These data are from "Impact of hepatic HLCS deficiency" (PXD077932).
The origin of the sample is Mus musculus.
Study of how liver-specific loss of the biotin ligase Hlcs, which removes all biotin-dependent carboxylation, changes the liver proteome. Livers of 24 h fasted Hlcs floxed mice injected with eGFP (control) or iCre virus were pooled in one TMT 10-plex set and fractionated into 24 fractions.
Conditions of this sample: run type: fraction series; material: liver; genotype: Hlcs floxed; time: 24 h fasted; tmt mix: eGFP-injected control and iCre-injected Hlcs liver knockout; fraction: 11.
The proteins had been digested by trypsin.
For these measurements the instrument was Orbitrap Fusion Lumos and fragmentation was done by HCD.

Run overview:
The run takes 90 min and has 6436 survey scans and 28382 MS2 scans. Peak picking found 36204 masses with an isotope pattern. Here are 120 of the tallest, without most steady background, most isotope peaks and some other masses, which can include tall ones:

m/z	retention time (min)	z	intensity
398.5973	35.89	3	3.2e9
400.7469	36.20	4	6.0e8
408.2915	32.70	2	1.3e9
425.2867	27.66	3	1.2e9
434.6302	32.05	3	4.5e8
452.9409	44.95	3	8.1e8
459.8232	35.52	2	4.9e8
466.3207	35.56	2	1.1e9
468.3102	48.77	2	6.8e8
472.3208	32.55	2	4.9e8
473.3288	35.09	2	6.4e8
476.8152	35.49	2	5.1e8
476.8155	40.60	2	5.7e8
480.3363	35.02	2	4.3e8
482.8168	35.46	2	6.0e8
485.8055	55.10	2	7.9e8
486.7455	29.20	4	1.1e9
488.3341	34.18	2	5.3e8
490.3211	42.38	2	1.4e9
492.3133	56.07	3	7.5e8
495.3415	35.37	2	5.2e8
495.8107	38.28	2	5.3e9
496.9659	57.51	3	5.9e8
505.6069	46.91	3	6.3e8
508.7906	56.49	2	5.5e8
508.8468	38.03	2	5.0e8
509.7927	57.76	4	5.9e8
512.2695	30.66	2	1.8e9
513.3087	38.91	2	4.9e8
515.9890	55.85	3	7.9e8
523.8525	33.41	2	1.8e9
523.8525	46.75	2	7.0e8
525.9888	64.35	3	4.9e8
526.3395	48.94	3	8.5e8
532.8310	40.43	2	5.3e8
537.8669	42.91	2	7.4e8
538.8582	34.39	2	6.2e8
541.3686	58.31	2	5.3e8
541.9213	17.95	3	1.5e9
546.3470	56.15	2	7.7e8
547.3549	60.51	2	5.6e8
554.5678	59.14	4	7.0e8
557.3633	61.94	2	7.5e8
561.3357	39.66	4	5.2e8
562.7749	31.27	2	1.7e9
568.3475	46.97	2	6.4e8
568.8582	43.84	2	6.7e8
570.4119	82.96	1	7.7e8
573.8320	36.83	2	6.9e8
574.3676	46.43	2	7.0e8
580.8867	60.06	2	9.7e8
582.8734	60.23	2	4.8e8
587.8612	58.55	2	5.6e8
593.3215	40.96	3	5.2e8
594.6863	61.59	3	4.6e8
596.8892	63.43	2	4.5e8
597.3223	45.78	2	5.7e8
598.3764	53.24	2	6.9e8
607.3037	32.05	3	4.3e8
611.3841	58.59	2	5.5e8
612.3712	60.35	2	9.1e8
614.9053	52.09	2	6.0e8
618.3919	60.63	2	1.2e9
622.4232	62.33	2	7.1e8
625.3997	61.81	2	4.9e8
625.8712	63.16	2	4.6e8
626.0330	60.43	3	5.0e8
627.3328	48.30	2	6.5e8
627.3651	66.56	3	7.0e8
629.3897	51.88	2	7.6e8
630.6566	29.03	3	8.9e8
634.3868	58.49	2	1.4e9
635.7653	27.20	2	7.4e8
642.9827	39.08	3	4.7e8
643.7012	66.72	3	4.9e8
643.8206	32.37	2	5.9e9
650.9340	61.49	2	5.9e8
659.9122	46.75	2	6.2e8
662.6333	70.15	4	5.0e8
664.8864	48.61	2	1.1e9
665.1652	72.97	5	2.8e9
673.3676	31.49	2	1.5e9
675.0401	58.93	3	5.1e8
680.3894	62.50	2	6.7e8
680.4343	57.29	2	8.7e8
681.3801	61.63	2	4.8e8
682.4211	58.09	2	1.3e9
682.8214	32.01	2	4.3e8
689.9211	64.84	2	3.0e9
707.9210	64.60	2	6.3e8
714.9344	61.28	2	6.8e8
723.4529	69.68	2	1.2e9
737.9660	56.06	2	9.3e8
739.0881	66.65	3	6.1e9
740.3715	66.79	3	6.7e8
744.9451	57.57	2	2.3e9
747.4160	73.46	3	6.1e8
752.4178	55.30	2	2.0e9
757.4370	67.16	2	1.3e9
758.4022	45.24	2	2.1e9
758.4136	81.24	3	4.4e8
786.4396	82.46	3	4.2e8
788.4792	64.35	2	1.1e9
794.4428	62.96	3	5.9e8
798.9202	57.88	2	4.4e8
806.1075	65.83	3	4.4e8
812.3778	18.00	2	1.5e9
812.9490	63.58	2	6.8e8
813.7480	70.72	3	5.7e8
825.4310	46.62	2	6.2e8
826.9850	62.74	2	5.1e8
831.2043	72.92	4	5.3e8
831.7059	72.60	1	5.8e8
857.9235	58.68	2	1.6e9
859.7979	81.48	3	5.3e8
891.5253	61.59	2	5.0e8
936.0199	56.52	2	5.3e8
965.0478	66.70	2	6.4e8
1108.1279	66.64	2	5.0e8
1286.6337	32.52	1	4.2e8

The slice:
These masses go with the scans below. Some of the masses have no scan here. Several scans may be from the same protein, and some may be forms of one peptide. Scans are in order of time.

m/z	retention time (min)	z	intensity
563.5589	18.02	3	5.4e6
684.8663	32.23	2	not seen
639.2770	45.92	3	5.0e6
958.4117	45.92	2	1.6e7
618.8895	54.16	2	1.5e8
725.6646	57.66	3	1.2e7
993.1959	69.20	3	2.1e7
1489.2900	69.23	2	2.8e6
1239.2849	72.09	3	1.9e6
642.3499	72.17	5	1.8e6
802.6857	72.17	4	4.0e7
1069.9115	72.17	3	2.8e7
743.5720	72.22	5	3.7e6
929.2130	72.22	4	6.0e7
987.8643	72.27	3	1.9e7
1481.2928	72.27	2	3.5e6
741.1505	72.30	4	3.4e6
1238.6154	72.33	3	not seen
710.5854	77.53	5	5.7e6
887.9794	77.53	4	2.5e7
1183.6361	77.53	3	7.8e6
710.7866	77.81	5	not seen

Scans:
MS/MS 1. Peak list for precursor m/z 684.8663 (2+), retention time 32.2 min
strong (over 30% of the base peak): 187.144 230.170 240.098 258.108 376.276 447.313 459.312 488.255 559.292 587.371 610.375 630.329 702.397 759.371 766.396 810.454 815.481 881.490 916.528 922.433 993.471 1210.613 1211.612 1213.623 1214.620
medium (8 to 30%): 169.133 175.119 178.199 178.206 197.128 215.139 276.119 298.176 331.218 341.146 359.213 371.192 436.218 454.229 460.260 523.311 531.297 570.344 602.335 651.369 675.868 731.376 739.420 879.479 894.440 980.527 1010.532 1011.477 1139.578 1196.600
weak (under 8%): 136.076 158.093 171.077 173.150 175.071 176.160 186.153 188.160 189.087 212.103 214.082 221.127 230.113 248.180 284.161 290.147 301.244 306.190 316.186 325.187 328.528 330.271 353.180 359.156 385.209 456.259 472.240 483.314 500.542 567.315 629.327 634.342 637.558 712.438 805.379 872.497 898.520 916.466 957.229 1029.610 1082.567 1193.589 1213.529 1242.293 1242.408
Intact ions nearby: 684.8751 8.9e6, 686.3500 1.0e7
Fragment matches:
y1 +K[TMT6plex]: 376.276
y2 +M[Oxidation]: 523.311
y3 +Q: 651.369
y4 +D: 766.396
y5 +I: 879.479
y6 +T: 980.527
b2 +SS: 175.071
b3 +T: 276.119
y2-CH4SO: 459.312
y3-CH4SO: 587.371
y3-NH3: 634.342
y4-CH4SO: 702.397
y5-CH4SO: 815.481
y6-CH4SO: 916.528
y7-CH4SO: 1029.610
b3-H2O: 258.108
b4-H2O: 371.192
b5-H2O: 472.240
whole tag: 230.170
Proposed sequence: SSTITIDQM[Oxidation]K[TMT6plex]
Confidence: near certain, 99%
From: Programmed cell death protein 4 (Pdcd4, Q61823)

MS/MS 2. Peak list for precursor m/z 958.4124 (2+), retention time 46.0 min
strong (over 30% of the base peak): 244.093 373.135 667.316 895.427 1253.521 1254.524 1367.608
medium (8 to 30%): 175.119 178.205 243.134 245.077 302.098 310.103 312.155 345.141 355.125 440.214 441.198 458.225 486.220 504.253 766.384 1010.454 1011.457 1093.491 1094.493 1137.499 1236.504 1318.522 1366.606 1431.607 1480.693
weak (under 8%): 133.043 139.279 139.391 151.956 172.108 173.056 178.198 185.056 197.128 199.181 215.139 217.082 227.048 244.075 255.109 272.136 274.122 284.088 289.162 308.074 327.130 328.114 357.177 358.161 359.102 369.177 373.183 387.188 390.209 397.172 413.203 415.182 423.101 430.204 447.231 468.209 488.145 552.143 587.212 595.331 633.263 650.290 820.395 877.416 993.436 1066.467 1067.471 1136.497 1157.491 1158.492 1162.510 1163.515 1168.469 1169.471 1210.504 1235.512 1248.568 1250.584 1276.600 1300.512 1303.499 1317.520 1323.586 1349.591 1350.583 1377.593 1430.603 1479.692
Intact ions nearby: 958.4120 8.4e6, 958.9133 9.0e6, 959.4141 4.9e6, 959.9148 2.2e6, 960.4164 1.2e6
Fragment matches:
y1 +R: 175.119
y2 +N: 289.162
y3 +T: 390.209
y4 +G: 447.231
y5 +G: 504.253
y6 +Y: 667.316
y7 +V: 766.384
y8 +E: 895.427
y9 +D: 1010.454
y10 +M[Oxidation]: 1157.491
y11 +C[Carbamidomethyl]: 1317.520
y12 +I: 1430.603
b3 +AGD: 244.093
b4 +E: 373.135
b5 +I: 486.220
y2-NH3: 272.136
y3-NH3: 373.183
y4-NH3: 430.204
y6-NH3: 650.290
y8-H2O: 877.416
y9-NH3: 993.436
y10-CH4SO: 1093.491
y11-CH4SO: 1253.521
y12-CH4SO: 1366.606
y13-CH4SO: 1479.692
b4-H2O: 355.125
b5-H2O: 468.209
a4: 345.141
a5: 458.225
int GDE-H2O: 284.088
int GDE: 302.098
int DEI: 358.161
int GDEI: 415.182
int C[Carbamidomethyl]M[Oxidation]D: 423.101
int C[Carbamidomethyl]M[Oxidation]DE: 552.143
imm C(cam): 133.043
y9 isotope: 1011.457
y10-CH4SO isotope: 1094.493
Proposed sequence: AGDEIIC[Carbamidomethyl]M[Oxidation]DEVYGGTNR
Confidence: near certain, 99%
From: Cystathionine gamma-lyase (Cth, Q8VCN5)

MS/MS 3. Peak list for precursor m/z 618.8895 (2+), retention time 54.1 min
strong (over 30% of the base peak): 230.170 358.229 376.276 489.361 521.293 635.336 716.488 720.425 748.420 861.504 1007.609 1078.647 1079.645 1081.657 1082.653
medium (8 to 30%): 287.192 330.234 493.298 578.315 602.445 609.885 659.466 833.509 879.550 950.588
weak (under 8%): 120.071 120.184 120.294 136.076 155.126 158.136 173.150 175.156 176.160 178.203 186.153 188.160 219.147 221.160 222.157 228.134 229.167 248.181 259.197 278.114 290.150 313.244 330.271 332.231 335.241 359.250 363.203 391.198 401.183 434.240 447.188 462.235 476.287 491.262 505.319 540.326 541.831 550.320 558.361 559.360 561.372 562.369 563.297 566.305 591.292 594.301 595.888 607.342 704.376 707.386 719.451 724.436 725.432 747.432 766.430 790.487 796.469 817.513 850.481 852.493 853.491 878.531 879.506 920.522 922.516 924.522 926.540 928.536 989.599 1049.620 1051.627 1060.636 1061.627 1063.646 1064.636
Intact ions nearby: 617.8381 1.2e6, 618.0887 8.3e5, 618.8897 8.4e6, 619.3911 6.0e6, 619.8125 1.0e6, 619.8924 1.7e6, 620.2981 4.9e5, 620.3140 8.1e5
Fragment matches:
y1 +K[TMT6plex]: 376.276
y2 +L: 489.361
y3 +L: 602.445
y4 +G: 659.466
y4^2: 330.234
y5 +G: 716.488
y6 +Y: 879.550
y7 +A: 950.588
b1 +[TMT6plex]-G: 287.192
b2 +A: 358.229
b3 +Y: 521.293
b4 +G: 578.315
b5 +G: 635.336
b6 +L: 748.420
b7 +L: 861.504
y1-NH3: 359.250
a1: 259.197
a3: 493.298
a4: 550.320
a5: 607.342
a6: 720.425
a7: 833.509
prec-H2O^2: 609.885
int GGL: 228.134
int YGG: 278.114
int YGGL: 391.198
imm Y: 136.076
whole tag: 230.170
Proposed sequence: [TMT6plex]-GAYGGLLK[TMT6plex]
Confidence: near certain, 99%
From: 3-ketoacyl-CoA thiolase, mitochondrial (Acaa2, Q8BWT1)

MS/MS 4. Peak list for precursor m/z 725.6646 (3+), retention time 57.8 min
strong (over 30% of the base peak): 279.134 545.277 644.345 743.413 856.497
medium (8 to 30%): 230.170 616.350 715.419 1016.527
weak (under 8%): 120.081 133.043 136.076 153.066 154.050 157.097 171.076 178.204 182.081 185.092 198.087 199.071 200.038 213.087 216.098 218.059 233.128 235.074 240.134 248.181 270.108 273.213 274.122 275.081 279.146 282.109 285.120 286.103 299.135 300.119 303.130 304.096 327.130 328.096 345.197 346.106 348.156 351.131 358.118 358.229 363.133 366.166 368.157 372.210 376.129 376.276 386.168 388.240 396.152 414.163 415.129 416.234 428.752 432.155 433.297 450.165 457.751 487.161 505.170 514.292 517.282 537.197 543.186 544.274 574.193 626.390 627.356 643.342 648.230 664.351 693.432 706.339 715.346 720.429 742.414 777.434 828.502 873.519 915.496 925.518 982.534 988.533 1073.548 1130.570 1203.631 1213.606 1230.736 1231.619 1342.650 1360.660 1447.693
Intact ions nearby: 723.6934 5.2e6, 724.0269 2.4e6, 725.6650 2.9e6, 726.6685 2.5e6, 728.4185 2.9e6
Fragment matches:
y1 +Y: 182.081
y2 +P: 279.134
y3 +S: 366.166
b1 +[TMT6plex]-D: 345.197
b2 +A: 416.234
b3 +E: 545.277
b4 +V: 644.345
b5 +V: 743.413
b6 +L: 856.497
b7 +C[Carbamidomethyl]: 1016.527
b8 +G: 1073.548
b9 +G: 1130.570
b10 +T: 1231.619
b11 +E: 1360.660
b12 +S: 1447.693
y3-H2O: 348.156
b10-H2O: 1213.606
b11-H2O: 1342.650
a2: 388.240
a3: 517.282
a4: 616.350
a5: 715.419
a6: 828.502
a7: 988.533
a10: 1203.631
int SP-CO: 157.097
int SP: 185.092
int SQ-H2O: 198.087
int SQ: 216.098
int C[Carbamidomethyl]G: 218.059
int SM[Oxidation]: 235.074
int LC[Carbamidomethyl]: 274.122
int C[Carbamidomethyl]GG: 275.081
int SQS-H2O: 285.120
int SQS: 303.130
int M[Oxidation]SQ: 363.133
int C[Carbamidomethyl]GGT: 376.129
int SM[Oxidation]SQ: 450.165
imm C(cam): 133.043
imm Y: 136.076
whole tag: 230.170
Proposed sequence: [TMT6plex]-DAEVVLC[Carbamidomethyl]GGTESM[Oxidation]SQSPY
Confidence: near certain, 99%
From: 3-ketoacyl-CoA thiolase, mitochondrial (Acaa2, Q8BWT1)

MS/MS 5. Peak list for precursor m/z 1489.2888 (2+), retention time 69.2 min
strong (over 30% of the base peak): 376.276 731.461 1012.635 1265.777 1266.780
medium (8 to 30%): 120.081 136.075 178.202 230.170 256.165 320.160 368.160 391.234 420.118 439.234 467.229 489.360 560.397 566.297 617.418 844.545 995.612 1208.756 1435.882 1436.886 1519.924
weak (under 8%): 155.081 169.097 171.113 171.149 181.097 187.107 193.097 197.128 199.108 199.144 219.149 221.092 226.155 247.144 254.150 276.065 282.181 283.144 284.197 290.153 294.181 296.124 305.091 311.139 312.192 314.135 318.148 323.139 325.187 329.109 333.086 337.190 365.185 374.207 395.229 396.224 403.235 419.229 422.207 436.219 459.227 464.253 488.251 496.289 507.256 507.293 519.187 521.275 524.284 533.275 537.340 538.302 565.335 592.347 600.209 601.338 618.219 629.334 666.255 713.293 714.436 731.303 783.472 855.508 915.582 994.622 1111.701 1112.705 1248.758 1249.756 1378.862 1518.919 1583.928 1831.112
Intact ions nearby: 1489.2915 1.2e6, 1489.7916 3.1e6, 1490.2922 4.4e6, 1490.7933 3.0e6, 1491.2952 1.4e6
Fragment matches:
y1 +K[TMT6plex]: 376.276
y2 +L: 489.360
y3 +A: 560.397
y4 +G: 617.418
y5 +N: 731.461
y6 +I: 844.545
y7 +A: 915.582
y8 +P: 1012.635
y9 +V: 1111.701
y10 +P: 1208.756
y11 +G: 1265.777
y12 +I: 1378.862
y13 +G: 1435.882
b2 +VV: 199.144
b3 +G: 256.165
b4 +Y: 419.229
b5 +F: 566.297
y5-NH3: 714.436
y8-NH3: 995.612
y11-NH3: 1248.758
y14-CH4SO: 1518.919
a2: 171.149
a4: 391.234
a5: 538.302
int GP: 155.081
int PA: 169.097
int GI: 171.113
int PT-H2O: 181.097
int VS: 187.107
int GY-CO: 193.097
int PV: 197.128
int PT: 199.108
int FV-CO: 219.149
int GY: 221.092
int FV: 247.144
int GPV: 254.150
int C[Carbamidomethyl]D: 276.065
int PAI: 282.181
int YF-CO: 283.144
int PVP: 294.181
int DPT-H2O: 296.124
int SGC[Carbamidomethyl]: 305.091
int YF: 311.139
int PTI: 312.192
int DPT: 314.135
int IM[Oxidation]G: 318.148
int VGY: 320.160
int GIGP: 325.187
int GC[Carbamidomethyl]D: 333.086
int GYF: 368.160
int PAIN: 396.224
int SGC[Carbamidomethyl]D: 420.118
int PTIM[Oxidation]: 459.227
int VGYF: 467.229
int PAINGA: 524.284
int PVPAIN: 592.347
int PTIM[Oxidation]GI: 629.334
imm F: 120.081
imm Y: 136.075
whole tag: 230.170
y9 isotope: 1112.705
y11-NH3 isotope: 1249.756
y11 isotope: 1266.780
y13 isotope: 1436.886
Proposed sequence: VVGYFVSGC[Carbamidomethyl]DPTIM[Oxidation]GIGPVPAINGALK[TMT6plex]
Confidence: near certain, 99%
From: 3-ketoacyl-CoA thiolase, mitochondrial (Acaa2, Q8BWT1)

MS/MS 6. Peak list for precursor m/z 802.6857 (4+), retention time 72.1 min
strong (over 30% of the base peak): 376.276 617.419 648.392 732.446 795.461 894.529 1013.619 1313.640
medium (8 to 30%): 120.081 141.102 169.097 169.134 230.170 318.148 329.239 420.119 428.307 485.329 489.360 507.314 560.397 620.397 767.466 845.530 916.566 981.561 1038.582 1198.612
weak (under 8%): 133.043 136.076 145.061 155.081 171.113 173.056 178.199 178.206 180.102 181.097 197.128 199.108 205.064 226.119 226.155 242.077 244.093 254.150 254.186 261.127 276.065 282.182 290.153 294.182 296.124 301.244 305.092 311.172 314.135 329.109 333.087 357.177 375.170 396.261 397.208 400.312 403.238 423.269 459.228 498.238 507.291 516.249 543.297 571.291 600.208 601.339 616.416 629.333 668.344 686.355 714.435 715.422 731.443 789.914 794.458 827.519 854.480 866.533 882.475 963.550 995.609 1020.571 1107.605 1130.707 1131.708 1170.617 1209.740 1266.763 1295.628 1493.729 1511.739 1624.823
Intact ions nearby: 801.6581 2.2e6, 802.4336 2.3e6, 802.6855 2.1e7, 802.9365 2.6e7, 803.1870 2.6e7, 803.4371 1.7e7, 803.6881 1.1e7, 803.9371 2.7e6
Compared with scan 5, this peptide measures about 230.15 Da heavier. Shared peaks include that scan's y1, y2, y3 and y4.
Fragment matches:
y1 +K[TMT6plex]: 376.276
y2 +L: 489.360
y3 +A: 560.397
y4 +G: 617.419
y5 +N[Deamidated]: 732.446
y6 +I: 845.530
y6^2: 423.269
y7 +A: 916.566
y8 +P: 1013.619
y8^2: 507.314
y10 +PV: 1209.740
y11 +G: 1266.763
b1 +[TMT6plex]-V: 329.239
b2 +V: 428.307
b3 +G: 485.329
b4 +Y: 648.392
b5 +F: 795.461
b6 +V: 894.529
b7 +S: 981.561
b8 +G: 1038.582
b9 +C[Carbamidomethyl]: 1198.612
b10 +D: 1313.640
b12 +PT: 1511.739
b13 +I: 1624.823
y5-NH3: 715.422
b7-H2O: 963.550
b8-H2O: 1020.571
b10-H2O: 1295.628
b12-H2O: 1493.729
a1: 301.244
a2: 400.312
a4: 620.397
a5: 767.466
a6: 866.533
a9: 1170.617
int PA-CO: 141.102
int SG: 145.061
int GP: 155.081
int PA: 169.097
int PV-CO: 169.134
int GI: 171.113
int N[Deamidated]G: 173.056
int PT-H2O: 181.097
int PV: 197.128
int PT: 199.108
int M[Oxidation]G: 205.064
int N[Deamidated]GA: 244.093
int GPV: 254.150
int IM[Oxidation]: 261.127
int C[Carbamidomethyl]D: 276.065
int PAI: 282.182
int PVP: 294.182
int DPT-H2O: 296.124
int SGC[Carbamidomethyl]: 305.092
int DPT: 314.135
int IM[Oxidation]G: 318.148
int GC[Carbamidomethyl]D: 333.087
int AIN[Deamidated]G: 357.177
int M[Oxidation]GIG: 375.170
int PAIN[Deamidated]: 397.208
int SGC[Carbamidomethyl]D: 420.119
int PTIM[Oxidation]: 459.228
int PTIM[Oxidation]G: 516.249
int PTIM[Oxidation]GI: 629.333
imm F: 120.081
imm C(cam): 133.043
imm Y: 136.076
whole tag: 230.170
Proposed sequence: [TMT6plex]-VVGYFVSGC[Carbamidomethyl]DPTIM[Oxidation]GIGPVPAIN[Deamidated]GALK[TMT6plex]
Confidence: near certain, 99%
From: 3-ketoacyl-CoA thiolase, mitochondrial (Acaa2, Q8BWT1)

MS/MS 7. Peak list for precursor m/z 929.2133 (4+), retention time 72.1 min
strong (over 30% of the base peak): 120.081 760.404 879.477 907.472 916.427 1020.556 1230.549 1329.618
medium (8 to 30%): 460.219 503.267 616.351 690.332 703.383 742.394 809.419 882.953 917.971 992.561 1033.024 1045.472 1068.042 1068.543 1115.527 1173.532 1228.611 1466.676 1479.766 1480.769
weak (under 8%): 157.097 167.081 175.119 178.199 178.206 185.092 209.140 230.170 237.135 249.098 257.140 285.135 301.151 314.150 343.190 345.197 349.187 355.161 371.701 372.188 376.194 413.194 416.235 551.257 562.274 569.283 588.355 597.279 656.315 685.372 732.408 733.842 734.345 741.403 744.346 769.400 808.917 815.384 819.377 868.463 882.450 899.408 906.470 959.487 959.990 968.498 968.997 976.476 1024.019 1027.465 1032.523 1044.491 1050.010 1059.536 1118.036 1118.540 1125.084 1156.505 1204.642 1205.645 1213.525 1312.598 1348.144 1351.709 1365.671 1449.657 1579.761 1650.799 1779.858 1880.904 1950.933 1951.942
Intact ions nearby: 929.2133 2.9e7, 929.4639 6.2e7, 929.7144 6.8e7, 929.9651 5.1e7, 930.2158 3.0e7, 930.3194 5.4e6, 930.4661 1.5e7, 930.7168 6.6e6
Fragment matches:
y1 +R: 175.119
y3 +NS: 376.194
y4 +W: 562.274
y5 +Q: 690.332
y6 +E: 819.377
y7 +P: 916.427
y8 +E: 1045.472
y9 +Q: 1173.532
y10 +G: 1230.549
y11 +V: 1329.618
y12 +H: 1466.676
y12^2: 733.842
y13 +I: 1579.761
y14 +A: 1650.799
y17 +ATQ: 1950.933
y19^2 +HF: 1118.036
b1 +[TMT6plex]-D: 345.197
b2 +A: 416.235
b3 +S: 503.267
b4 +L: 616.351
b5 +S: 703.383
b6 +G: 760.404
b7 +F: 907.472
b8 +L: 1020.556
b10 +PS: 1204.642
b11 +F: 1351.709
b12 +Q: 1479.766
b13^2 +H: 808.917
b14^2 +F: 882.450
b15^2 +A: 917.971
b16^2 +T: 968.498
b17^2 +Q: 1032.523
b18^2 +A: 1068.042
y7-NH3: 899.408
y8-H2O: 1027.465
y9-NH3: 1156.505
y10-NH3: 1213.525
y11-NH3: 1312.598
y12-NH3: 1449.657
b5-H2O: 685.372
b6-H2O: 742.394
b16-H2O^2: 959.487
b17-NH3^2: 1024.019
b18-NH3^2: 1059.536
a4: 588.355
a6: 732.408
a7: 879.477
a8: 992.561
int VG: 157.097
int PS-H2O: 167.081
int PS: 185.092
int HV-CO: 209.140
int HV: 237.135
int HF-CO: 257.140
int HF: 285.135
int ATQ: 301.151
int QEP: 355.161
int ATQA: 372.188
int FQH: 413.194
int PSFQ: 460.219
int PSFQH: 597.279
int PSFQHF: 744.346
imm F: 120.081
whole tag: 230.170
y12^2 isotope: 734.345
b13^2 isotope: 809.419
b14^2 isotope: 882.953
b16-H2O^2 isotope: 959.990
b16^2 isotope: 968.997
b17^2 isotope: 1033.024
b18^2 isotope: 1068.543
y19^2 isotope: 1118.540
b10 isotope: 1205.645
b12 isotope: 1480.769
y17 isotope: 1951.942
Proposed sequence: [TMT6plex]-DASLSGFLPSFQHFATQAIHVGQEPEQWNSR
Confidence: near certain, 99%
From: Cystathionine gamma-lyase (Cth, Q8VCN5)

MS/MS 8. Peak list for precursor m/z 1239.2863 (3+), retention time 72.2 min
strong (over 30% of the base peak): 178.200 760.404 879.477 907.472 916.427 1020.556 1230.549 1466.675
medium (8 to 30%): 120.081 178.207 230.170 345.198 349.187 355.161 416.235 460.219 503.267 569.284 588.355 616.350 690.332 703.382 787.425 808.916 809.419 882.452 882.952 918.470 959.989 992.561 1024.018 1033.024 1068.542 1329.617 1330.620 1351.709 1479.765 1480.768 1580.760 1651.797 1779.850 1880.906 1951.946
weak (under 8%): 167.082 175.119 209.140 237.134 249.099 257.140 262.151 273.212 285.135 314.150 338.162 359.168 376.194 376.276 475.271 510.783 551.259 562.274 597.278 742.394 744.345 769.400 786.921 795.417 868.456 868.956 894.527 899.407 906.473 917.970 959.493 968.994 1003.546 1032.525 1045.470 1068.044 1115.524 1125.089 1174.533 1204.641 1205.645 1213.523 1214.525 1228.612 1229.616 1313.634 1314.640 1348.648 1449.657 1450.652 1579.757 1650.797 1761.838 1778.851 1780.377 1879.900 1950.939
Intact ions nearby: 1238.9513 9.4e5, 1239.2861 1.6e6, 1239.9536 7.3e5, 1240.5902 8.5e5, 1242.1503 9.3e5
Fragment matches:
y1 +R: 175.119
y2 +S: 262.151
y3 +N: 376.194
y4 +W: 562.274
y5 +Q: 690.332
y7 +PE: 916.427
y8 +E: 1045.470
y10 +GQ: 1230.549
y11 +V: 1329.617
y12 +H: 1466.675
y13 +I: 1579.757
y14 +A: 1650.797
y15 +Q: 1778.851
y16 +T: 1879.900
y17 +A: 1950.939
b1 +[TMT6plex]-D: 345.198
b2 +A: 416.235
b3 +S: 503.267
b4 +L: 616.350
b5 +S: 703.382
b6 +G: 760.404
b7 +F: 907.472
b8 +L: 1020.556
b10 +PS: 1204.641
b11 +F: 1351.709
b12 +Q: 1479.765
b13^2 +H: 808.916
b14^2 +F: 882.452
b15^2 +A: 917.970
b17^2 +TQ: 1032.525
b18^2 +A: 1068.044
y3-NH3: 359.168
y7-NH3: 899.407
y10-NH3: 1213.523
y12-NH3: 1449.657
y15-NH3: 1761.838
b6-H2O: 742.394
b16-H2O^2: 959.493
b16-NH3^2: 959.989
b17-NH3^2: 1024.018
a3: 475.271
a4: 588.355
a7: 879.477
a8: 992.561
int HV-CO: 209.140
int HV: 237.134
int HF-CO: 257.140
int HF: 285.135
int QEP: 355.161
int PSFQ: 460.219
int PSFQH: 597.278
int PSFQHF: 744.345
imm F: 120.081
whole tag: 230.170
b13^2 isotope: 809.419
b14^2 isotope: 882.952
b15^2 isotope: 918.470
b17^2 isotope: 1033.024
b18^2 isotope: 1068.542
b10 isotope: 1205.645
y10-NH3 isotope: 1214.525
y11 isotope: 1330.620
y12-NH3 isotope: 1450.652
b12 isotope: 1480.768
y13 isotope: 1580.760
y14 isotope: 1651.797
y15 isotope: 1779.850
y16 isotope: 1880.906
y17 isotope: 1951.946
Proposed sequence: [TMT6plex]-DASLSGFLPSFQHFATQAIHVGQEPEQWNSR via the M+2 peak
Confidence: near certain, 99%
From: Cystathionine gamma-lyase (Cth, Q8VCN5)

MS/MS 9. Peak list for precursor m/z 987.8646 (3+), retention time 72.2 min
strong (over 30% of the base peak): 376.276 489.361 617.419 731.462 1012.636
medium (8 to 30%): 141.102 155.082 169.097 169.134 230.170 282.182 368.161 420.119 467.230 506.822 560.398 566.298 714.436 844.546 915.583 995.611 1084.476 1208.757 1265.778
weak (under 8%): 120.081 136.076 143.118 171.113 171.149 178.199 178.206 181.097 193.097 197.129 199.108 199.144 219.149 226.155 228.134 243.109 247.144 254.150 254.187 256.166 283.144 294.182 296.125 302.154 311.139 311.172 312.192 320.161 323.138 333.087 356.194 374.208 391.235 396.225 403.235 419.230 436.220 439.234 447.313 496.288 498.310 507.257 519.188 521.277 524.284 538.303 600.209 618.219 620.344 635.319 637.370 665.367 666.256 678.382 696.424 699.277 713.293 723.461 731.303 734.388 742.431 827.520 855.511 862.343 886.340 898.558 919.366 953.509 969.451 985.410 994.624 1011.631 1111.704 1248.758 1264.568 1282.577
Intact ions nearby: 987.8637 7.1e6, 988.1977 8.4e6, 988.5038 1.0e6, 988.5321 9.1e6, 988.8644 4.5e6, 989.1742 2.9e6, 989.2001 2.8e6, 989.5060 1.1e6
Against scan 5, this peptide measures about 15.99 Da lighter. Recurring here: scan 5's y4, y5, y6, y7, y8, y9, y10 and y11.
Fragment matches:
y1 +K[TMT6plex]: 376.276
y2 +L: 489.361
y3 +A: 560.398
y4 +G: 617.419
y5 +N: 731.462
y6 +I: 844.546
y7 +A: 915.583
y8 +P: 1012.636
y8^2: 506.822
y9 +V: 1111.704
y10 +P: 1208.757
y11 +G: 1265.778
b2 +VV: 199.144
b3 +G: 256.166
b4 +Y: 419.230
b5 +F: 566.298
b6 +V: 665.367
b9 +SGC[Carbamidomethyl]: 969.451
b10 +D: 1084.476
b12 +PT: 1282.577
y5-NH3: 714.436
y6-NH3: 827.520
y7-NH3: 898.558
y8-NH3: 995.611
y8-NH3^2: 498.310
y11-NH3: 1248.758
b7-H2O: 734.388
b12-H2O: 1264.568
a2: 171.149
a4: 391.235
a5: 538.303
a6: 637.370
int PA-CO: 141.102
int GI-CO: 143.118
int GP: 155.082
int PA: 169.097
int PV-CO: 169.134
int GI: 171.113
int PT-H2O: 181.097
int PV: 197.129
int PT: 199.108
int FV-CO: 219.149
int IN: 228.134
int NGA: 243.109
int FV: 247.144
int GPV: 254.150
int PAI: 282.182
int YF-CO: 283.144
int PVP: 294.182
int IMG: 302.154
int YF: 311.139
int PTI: 312.192
int VGY: 320.161
int GC[Carbamidomethyl]D: 333.087
int AING: 356.194
int GYF: 368.161
int PAIN: 396.225
int SGC[Carbamidomethyl]D: 420.119
int VGYF: 467.230
int PAINGA: 524.284
imm F: 120.081
imm Y: 136.076
whole tag: 230.170
Proposed sequence: VVGYFVSGC[Carbamidomethyl]DPTIMGIGPVPAINGALK[TMT6plex]
Confidence: near certain, 99%
From: 3-ketoacyl-CoA thiolase, mitochondrial (Acaa2, Q8BWT1)

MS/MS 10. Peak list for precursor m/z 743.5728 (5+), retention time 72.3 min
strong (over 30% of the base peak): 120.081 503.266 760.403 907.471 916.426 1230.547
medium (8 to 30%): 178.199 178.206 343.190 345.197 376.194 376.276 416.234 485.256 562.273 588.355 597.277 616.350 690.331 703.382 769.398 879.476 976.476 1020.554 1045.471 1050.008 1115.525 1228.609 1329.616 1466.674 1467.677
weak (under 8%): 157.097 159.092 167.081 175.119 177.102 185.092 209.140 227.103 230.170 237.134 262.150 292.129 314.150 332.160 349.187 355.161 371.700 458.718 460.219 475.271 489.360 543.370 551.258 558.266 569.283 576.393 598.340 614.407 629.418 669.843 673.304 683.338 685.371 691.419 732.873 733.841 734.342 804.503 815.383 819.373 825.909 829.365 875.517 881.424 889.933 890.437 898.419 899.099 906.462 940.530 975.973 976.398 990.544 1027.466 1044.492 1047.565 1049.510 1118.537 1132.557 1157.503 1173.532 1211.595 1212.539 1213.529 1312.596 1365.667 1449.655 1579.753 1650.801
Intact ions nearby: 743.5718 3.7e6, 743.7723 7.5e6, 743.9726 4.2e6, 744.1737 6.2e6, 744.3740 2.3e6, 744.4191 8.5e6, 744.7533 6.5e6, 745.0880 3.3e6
The same neutral mass as scan 7, in a different charge state and at about the same time. The peaks in common include that scan's y8, y9, y10, y11, y12, y12^2, y13 and y14.
Fragment matches:
y1 +R: 175.119
y2 +S: 262.150
y3 +N: 376.194
y4 +W: 562.273
y5 +Q: 690.331
y6 +E: 819.373
y7 +P: 916.426
y7^2: 458.718
y8 +E: 1045.471
y9 +Q: 1173.532
y10 +G: 1230.547
y11 +V: 1329.616
y12 +H: 1466.674
y12^2: 733.841
y13 +I: 1579.753
y14 +A: 1650.801
y14^2: 825.909
y15^2 +Q: 889.933
y17^2 +AT: 975.973
y18^2 +F: 1049.510
b1 +[TMT6plex]-D: 345.197
b2 +A: 416.234
b3 +S: 503.266
b4 +L: 616.350
b5 +S: 703.382
b6 +G: 760.403
b7 +F: 907.471
b8 +L: 1020.554
y5-NH3: 673.304
y7-H2O: 898.419
y8-H2O: 1027.466
y10-H2O: 1212.539
y10-NH3: 1213.529
y11-NH3: 1312.596
y12-NH3: 1449.655
y15-NH3^2: 881.424
b3-H2O: 485.256
b4-H2O: 598.340
b5-H2O: 685.371
a3: 475.271
a4: 588.355
a7: 879.476
int VG: 157.097
int PS-H2O: 167.081
int PS: 185.092
int HV-CO: 209.140
int EP: 227.103
int HV: 237.134
int SGF: 292.129
int PSF-H2O: 314.150
int PSF: 332.160
int QEP: 355.161
int PSFQ: 460.219
int PSFQH: 597.277
imm F: 120.081
imm W: 159.092
whole tag: 230.170
y12^2 isotope: 734.342
y15^2 isotope: 890.437
y17^2 isotope: 976.476
y12 isotope: 1467.677
Proposed sequence: [TMT6plex]-DASLSGFLPSFQHFATQAIHVGQEPEQWNSR
Confidence: near certain, 99%
From: Cystathionine gamma-lyase (Cth, Q8VCN5)

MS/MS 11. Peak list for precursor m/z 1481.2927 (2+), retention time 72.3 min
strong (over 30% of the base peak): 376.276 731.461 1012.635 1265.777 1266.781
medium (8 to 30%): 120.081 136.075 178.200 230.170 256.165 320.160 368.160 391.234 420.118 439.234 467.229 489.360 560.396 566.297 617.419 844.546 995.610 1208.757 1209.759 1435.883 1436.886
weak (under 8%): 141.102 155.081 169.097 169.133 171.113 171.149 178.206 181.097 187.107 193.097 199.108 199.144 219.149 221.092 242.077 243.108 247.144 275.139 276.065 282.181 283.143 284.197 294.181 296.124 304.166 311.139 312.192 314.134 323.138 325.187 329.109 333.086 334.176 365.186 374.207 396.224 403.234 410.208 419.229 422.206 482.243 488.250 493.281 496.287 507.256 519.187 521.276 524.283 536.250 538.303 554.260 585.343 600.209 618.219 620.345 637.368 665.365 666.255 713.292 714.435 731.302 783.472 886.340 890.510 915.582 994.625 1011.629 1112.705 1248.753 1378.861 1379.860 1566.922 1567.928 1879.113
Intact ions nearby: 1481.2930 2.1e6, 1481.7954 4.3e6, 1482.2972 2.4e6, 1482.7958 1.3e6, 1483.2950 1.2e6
The same neutral mass as scan 9, at another charge and at about the same time. Shared peaks include that scan's y3, y4, y5, y6, y7, y8, y10 and y11.
Fragment matches:
y1 +K[TMT6plex]: 376.276
y2 +L: 489.360
y3 +A: 560.396
y4 +G: 617.419
y5 +N: 731.461
y6 +I: 844.546
y7 +A: 915.582
y8 +P: 1012.635
y10 +PV: 1208.757
y11 +G: 1265.777
y12 +I: 1378.861
y13 +G: 1435.883
y14 +M: 1566.922
b2 +VV: 199.144
b3 +G: 256.165
b4 +Y: 419.229
b5 +F: 566.297
b6 +V: 665.365
y5-NH3: 714.435
y8-NH3: 995.610
y11-NH3: 1248.753
a2: 171.149
a4: 391.234
a5: 538.303
a6: 637.368
int PA-CO: 141.102
int GP: 155.081
int PA: 169.097
int GI: 171.113
int PT-H2O: 181.097
int VS: 187.107
int GY-CO: 193.097
int PT: 199.108
int FV-CO: 219.149
int GY: 221.092
int NGA: 243.108
int FV: 247.144
int C[Carbamidomethyl]D: 276.065
int PAI: 282.181
int YF-CO: 283.143
int PVP: 294.181
int DPT-H2O: 296.124
int YF: 311.139
int PTI: 312.192
int DPT: 314.134
int VGY: 320.160
int GIGP: 325.187
int GC[Carbamidomethyl]D: 333.086
int FVS: 334.176
int GYF: 368.160
int PAIN: 396.224
int YFV: 410.208
int SGC[Carbamidomethyl]D: 420.118
int VGYF: 467.229
int PAINGA: 524.283
imm F: 120.081
imm Y: 136.075
whole tag: 230.170
y10 isotope: 1209.759
y11 isotope: 1266.781
y12 isotope: 1379.860
y13 isotope: 1436.886
y14 isotope: 1567.928
Proposed sequence: VVGYFVSGC[Carbamidomethyl]DPTIMGIGPVPAINGALK[TMT6plex]
Confidence: near certain, 99%
From: 3-ketoacyl-CoA thiolase, mitochondrial (Acaa2, Q8BWT1)

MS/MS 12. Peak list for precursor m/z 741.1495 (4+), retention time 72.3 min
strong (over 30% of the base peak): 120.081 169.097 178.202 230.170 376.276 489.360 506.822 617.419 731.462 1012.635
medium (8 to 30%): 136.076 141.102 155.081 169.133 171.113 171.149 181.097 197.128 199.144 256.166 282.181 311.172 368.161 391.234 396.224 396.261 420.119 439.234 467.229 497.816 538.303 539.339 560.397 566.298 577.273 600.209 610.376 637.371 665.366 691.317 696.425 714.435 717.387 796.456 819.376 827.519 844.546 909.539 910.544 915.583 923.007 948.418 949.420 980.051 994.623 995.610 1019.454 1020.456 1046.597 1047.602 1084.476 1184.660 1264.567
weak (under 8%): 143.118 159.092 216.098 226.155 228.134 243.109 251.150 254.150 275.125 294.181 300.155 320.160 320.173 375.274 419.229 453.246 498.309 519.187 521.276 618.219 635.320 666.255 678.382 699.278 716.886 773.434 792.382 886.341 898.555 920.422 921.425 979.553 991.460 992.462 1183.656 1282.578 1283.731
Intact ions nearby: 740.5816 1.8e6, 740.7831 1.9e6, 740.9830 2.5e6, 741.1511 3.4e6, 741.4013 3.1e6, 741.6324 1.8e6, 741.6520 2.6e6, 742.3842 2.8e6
The same neutral mass as scan 11, at another charge and at about the same time. Shared peaks include scan 11's y1, y2, y3, y4, y5, y6, y7 and y8.
Fragment matches:
y1 +K[TMT6plex]: 376.276
y2 +L: 489.360
y3 +A: 560.397
y4 +G: 617.419
y5 +N: 731.462
y6 +I: 844.546
y7 +A: 915.583
y8 +P: 1012.635
y8^2: 506.822
b2 +VV: 199.144
b3 +G: 256.166
b4 +Y: 419.229
b5 +F: 566.298
b6 +V: 665.366
b10: 1084.476
b12 +PT: 1282.578
y5-NH3: 714.435
y6-NH3: 827.519
y7-NH3: 898.555
y8-NH3: 995.610
y8-NH3^2: 498.309
b12-H2O: 1264.567
a2: 171.149
a4: 391.234
a5: 538.303
a6: 637.371
int PA-CO: 141.102
int GI-CO: 143.118
int GP: 155.081
int PA: 169.097
int PV-CO: 169.133
int GI: 171.113
int PV: 197.128
int IN: 228.134
int NGA: 243.109
int GPV: 254.150
int PAI: 282.181
int PVP: 294.181
int VGY: 320.160
int GYF: 368.161
int PAIN: 396.224
int SGC[Carbamidomethyl]D: 420.119
int PAING: 453.246
int VGYF: 467.229
imm F: 120.081
imm Y: 136.076
whole tag: 230.170
Proposed sequence: VVGYFVSGC[Carbamidomethyl]DPTIMGIGPVPAINGALK[TMT6plex]
Confidence: near certain, 99%
From: 3-ketoacyl-CoA thiolase, mitochondrial (Acaa2, Q8BWT1)

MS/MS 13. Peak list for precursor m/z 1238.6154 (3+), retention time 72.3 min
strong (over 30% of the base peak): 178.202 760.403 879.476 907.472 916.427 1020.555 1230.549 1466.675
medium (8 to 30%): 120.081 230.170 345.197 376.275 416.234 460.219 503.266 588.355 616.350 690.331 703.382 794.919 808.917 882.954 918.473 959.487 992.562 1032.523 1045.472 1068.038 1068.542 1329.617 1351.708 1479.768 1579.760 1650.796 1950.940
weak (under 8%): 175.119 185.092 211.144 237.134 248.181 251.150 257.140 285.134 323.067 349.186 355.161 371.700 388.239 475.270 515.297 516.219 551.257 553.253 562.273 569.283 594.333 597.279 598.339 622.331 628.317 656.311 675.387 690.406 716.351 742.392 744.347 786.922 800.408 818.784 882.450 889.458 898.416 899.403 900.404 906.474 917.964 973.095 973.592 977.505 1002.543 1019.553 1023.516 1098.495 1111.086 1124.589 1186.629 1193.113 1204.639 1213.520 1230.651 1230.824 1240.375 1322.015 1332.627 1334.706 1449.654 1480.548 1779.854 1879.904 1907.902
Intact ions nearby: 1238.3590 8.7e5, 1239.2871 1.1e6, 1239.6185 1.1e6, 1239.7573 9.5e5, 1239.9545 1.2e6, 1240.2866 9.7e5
Same neutral mass as scan 7, in a different charge state and at about the same time. Shared peaks include scan 7's y7, y8, y10, y11, y12, y13, y14 and y17.
Fragment matches:
y1 +R: 175.119
y4 +WNS: 562.273
y5 +Q: 690.331
y7 +PE: 916.427
y8 +E: 1045.472
y10 +GQ: 1230.549
y11 +V: 1329.617
y12 +H: 1466.675
y13 +I: 1579.760
y14 +A: 1650.796
y16 +TQ: 1879.904
y17 +A: 1950.940
b1 +[TMT6plex]-D: 345.197
b2 +A: 416.234
b3 +S: 503.266
b4 +L: 616.350
b5 +S: 703.382
b6 +G: 760.403
b7 +F: 907.472
b8 +L: 1020.555
b10 +PS: 1204.639
b11 +F: 1351.708
b12 +Q: 1479.768
b13^2 +H: 808.917
b14^2 +F: 882.450
b15^2 +A: 917.964
b17^2 +TQ: 1032.523
b18^2 +A: 1068.038
b19^2 +I: 1124.589
b20^2 +H: 1193.113
y7-H2O: 898.416
y7-NH3: 899.403
y10-NH3: 1213.520
y11-H2O^2: 656.311
y12-NH3: 1449.654
b4-H2O: 598.339
b6-H2O: 742.392
b7-H2O: 889.458
b8-H2O: 1002.543
b10-H2O: 1186.629
b13-NH3^2: 800.408
b16-H2O^2: 959.487
b17-H2O^2: 1023.516
a2: 388.239
a3: 475.270
a4: 588.355
a5: 675.387
a7: 879.476
a8: 992.562
int PS: 185.092
int LP: 211.144
int HV: 237.134
int IH: 251.150
int HF-CO: 257.140
int HF: 285.134
int QEP: 355.161
int PSFQ: 460.219
int QWNS: 516.219
int PSFQH: 597.279
int PSFQHF: 744.347
imm F: 120.081
whole tag: 230.170
b14^2 isotope: 882.954
y7-NH3 isotope: 900.404
b15^2 isotope: 918.473
b18^2 isotope: 1068.542
Proposed sequence: [TMT6plex]-DASLSGFLPSFQHFATQAIHVGQEPEQWNSR
Confidence: near certain, 99%
From: Cystathionine gamma-lyase (Cth, Q8VCN5)

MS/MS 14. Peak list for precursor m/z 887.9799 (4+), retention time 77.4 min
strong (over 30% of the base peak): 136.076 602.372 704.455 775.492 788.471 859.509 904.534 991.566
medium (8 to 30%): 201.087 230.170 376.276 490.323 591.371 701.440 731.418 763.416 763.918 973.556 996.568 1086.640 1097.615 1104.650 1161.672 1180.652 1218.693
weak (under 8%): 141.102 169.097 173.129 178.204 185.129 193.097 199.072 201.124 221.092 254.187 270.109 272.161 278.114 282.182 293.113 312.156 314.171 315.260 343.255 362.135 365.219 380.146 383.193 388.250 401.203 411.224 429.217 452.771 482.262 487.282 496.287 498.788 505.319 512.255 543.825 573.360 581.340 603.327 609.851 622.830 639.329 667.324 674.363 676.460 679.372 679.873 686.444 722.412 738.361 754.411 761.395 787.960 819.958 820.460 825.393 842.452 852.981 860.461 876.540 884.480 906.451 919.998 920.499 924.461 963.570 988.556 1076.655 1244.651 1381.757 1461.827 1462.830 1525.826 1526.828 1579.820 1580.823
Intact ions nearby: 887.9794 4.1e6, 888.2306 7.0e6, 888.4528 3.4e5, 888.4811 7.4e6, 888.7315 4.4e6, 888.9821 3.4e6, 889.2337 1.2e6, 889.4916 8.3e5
Fragment matches:
y1 +K[TMT6plex]: 376.276
y2 +E: 505.319
y3 +P: 602.372
y4 +V: 701.440
y5 +S: 788.471
y6 +A: 859.509
y7 +H: 996.568
y7^2: 498.788
y8 +T: 1097.615
y9 +M[Oxidation]: 1244.651
y9^2: 622.830
y10^2 +I: 679.372
y12 +PA: 1525.826
y12^2: 763.416
y13^2 +L: 819.958
y14^2 +E: 884.480
y15^2 +A: 919.998
b1 +[TMT6plex]-L: 343.255
b2 +F: 490.323
b3 +T: 591.371
b4 +L: 704.455
b5 +A: 775.492
b6 +E: 904.534
b7 +S: 991.566
b8 +L: 1104.650
b9 +G: 1161.672
b10 +G: 1218.693
b11 +Y: 1381.757
y9-CH4SO: 1180.652
y12-CH4SO: 1461.827
y12-CH4SO^2: 731.418
y12-H2O^2: 754.411
y13-CH4SO^2: 787.960
b3-H2O: 573.360
b4-H2O: 686.444
b7-H2O: 973.556
b8-H2O: 1086.640
b13-H2O: 1579.820
a1: 315.260
a4: 676.460
a6: 876.540
a7: 963.570
a8: 1076.655
int PA-CO: 141.102
int PA: 169.097
int SL-CO: 173.129
int LA: 185.129
int GY-CO: 193.097
int AE: 201.087
int SL: 201.124
int GY: 221.092
int SLA: 272.161
int GGY: 278.114
int LPA: 282.182
int YE: 293.113
int LAE: 314.171
int YES-H2O: 362.135
int YES: 380.146
int LAES: 401.203
int AELP: 411.224
int PAIM[Oxidation]: 429.217
int PAIM[Oxidation]TH: 667.324
imm Y: 136.076
whole tag: 230.170
y10^2 isotope: 679.873
y12^2 isotope: 763.918
y13^2 isotope: 820.460
y15^2 isotope: 920.499
y12-CH4SO isotope: 1462.830
y12 isotope: 1526.828
b13-H2O isotope: 1580.823
Proposed sequence: [TMT6plex]-LFTLAESLGGYESLAELPAIM[Oxidation]THASVPEK[TMT6plex]
Confidence: near certain, 99%
From: Cystathionine gamma-lyase (Cth, Q8VCN5)

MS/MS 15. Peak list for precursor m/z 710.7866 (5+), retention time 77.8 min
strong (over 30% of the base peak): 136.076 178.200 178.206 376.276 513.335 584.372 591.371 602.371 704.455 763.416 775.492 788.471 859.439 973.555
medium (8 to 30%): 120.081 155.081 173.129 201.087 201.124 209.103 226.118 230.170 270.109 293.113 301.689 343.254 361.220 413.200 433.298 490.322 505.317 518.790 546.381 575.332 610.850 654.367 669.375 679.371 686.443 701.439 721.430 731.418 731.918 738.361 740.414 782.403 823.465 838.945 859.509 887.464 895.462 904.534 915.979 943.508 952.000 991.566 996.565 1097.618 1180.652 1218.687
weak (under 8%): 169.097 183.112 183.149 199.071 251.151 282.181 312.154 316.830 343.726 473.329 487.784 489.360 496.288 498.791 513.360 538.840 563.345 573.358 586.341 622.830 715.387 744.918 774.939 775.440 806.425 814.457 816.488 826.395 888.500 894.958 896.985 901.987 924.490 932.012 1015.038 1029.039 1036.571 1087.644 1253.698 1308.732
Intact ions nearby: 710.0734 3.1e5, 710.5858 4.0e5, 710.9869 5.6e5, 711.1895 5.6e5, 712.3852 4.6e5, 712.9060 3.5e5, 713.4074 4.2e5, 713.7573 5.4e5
Fragment matches:
y1 +K[TMT6plex]: 376.276
y2 +E: 505.317
y3 +P: 602.371
y3^2: 301.689
y4 +V: 701.439
y5 +S: 788.471
y6 +A: 859.509
y7 +H: 996.565
y7^2: 498.791
y8 +T: 1097.618
y9^2 +M[Oxidation]: 622.830
y10^2 +I: 679.371
y12^2 +PA: 763.416
b1 +[TMT6plex]-L: 343.254
b2 +F: 490.322
b3 +T: 591.371
b4 +L: 704.455
b5 +A: 775.492
b6 +E: 904.534
b7 +S: 991.566
b10 +LGG: 1218.687
y9-CH4SO: 1180.652
y12-CH4SO^2: 731.418
b3-H2O: 573.358
b4-H2O: 686.443
b7-H2O: 973.555
int PA: 169.097
int SL-CO: 173.129
int SL-H2O: 183.112
int AE: 201.087
int SL: 201.124
int HA: 209.103
int LPA: 282.181
int YE: 293.113
int SVPE: 413.200
imm F: 120.081
imm Y: 136.076
whole tag: 230.170
y12-CH4SO^2 isotope: 731.918
Proposed sequence: [TMT6plex]-LFTLAESLGGYESLAELPAIM[Oxidation]THASVPEK[TMT6plex] via the M+1 peak
Confidence: near certain, 99%
From: Cystathionine gamma-lyase (Cth, Q8VCN5)

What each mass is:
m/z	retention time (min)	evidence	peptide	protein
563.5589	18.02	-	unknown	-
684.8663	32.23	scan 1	SSTITIDQM[Oxidation]K[TMT6plex]	Pdcd4
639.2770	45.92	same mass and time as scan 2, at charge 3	AGDEIIC[Carbamidomethyl]M[Oxidation]DEVYGGTNR	Cth
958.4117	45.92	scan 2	AGDEIIC[Carbamidomethyl]M[Oxidation]DEVYGGTNR	Cth
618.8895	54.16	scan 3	[TMT6plex]-GAYGGLLK[TMT6plex]	Acaa2
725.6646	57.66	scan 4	[TMT6plex]-DAEVVLC[Carbamidomethyl]GGTESM[Oxidation]SQSPY	Acaa2
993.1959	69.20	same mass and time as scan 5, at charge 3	VVGYFVSGC[Carbamidomethyl]DPTIM[Oxidation]GIGPVPAINGALK[TMT6plex]	Acaa2
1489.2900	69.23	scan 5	VVGYFVSGC[Carbamidomethyl]DPTIM[Oxidation]GIGPVPAINGALK[TMT6plex]	Acaa2
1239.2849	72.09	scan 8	[TMT6plex]-DASLSGFLPSFQHFATQAIHVGQEPEQWNSR via the M+2 peak	Cth
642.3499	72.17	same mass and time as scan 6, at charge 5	[TMT6plex]-VVGYFVSGC[Carbamidomethyl]DPTIM[Oxidation]GIGPVPAIN[Deamidated]GALK[TMT6plex]	Acaa2
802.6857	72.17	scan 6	[TMT6plex]-VVGYFVSGC[Carbamidomethyl]DPTIM[Oxidation]GIGPVPAIN[Deamidated]GALK[TMT6plex]	Acaa2
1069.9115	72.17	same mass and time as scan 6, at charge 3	[TMT6plex]-VVGYFVSGC[Carbamidomethyl]DPTIM[Oxidation]GIGPVPAIN[Deamidated]GALK[TMT6plex]	Acaa2
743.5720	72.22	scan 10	[TMT6plex]-DASLSGFLPSFQHFATQAIHVGQEPEQWNSR	Cth
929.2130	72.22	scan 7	[TMT6plex]-DASLSGFLPSFQHFATQAIHVGQEPEQWNSR	Cth
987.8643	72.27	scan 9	VVGYFVSGC[Carbamidomethyl]DPTIMGIGPVPAINGALK[TMT6plex]	Acaa2
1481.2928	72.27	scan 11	VVGYFVSGC[Carbamidomethyl]DPTIMGIGPVPAINGALK[TMT6plex]	Acaa2
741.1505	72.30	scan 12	VVGYFVSGC[Carbamidomethyl]DPTIMGIGPVPAINGALK[TMT6plex]	Acaa2
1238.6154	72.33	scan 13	[TMT6plex]-DASLSGFLPSFQHFATQAIHVGQEPEQWNSR	Cth
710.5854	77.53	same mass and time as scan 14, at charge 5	[TMT6plex]-LFTLAESLGGYESLAELPAIM[Oxidation]THASVPEK[TMT6plex]	Cth
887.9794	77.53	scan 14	[TMT6plex]-LFTLAESLGGYESLAELPAIM[Oxidation]THASVPEK[TMT6plex]	Cth
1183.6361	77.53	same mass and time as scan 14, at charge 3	[TMT6plex]-LFTLAESLGGYESLAELPAIM[Oxidation]THASVPEK[TMT6plex]	Cth
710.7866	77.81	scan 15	[TMT6plex]-LFTLAESLGGYESLAELPAIM[Oxidation]THASVPEK[TMT6plex] via the M+1 peak	Cth

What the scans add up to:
- Scans 2, 7, 8, 10, 13, 14 and 15: 3 peptides of Cystathionine gamma-lyase (Cth, Q8VCN5). These scans cover residues 4-34, 102-118 and 333-361 of its 398 residues.
- Scans 3, 4, 5, 6, 9, 11 and 12: 3 peptides of 3-ketoacyl-CoA thiolase, mitochondrial (Acaa2, Q8BWT1). These scans cover residues 18-25, 110-127 and 279-305 of its 397 residues.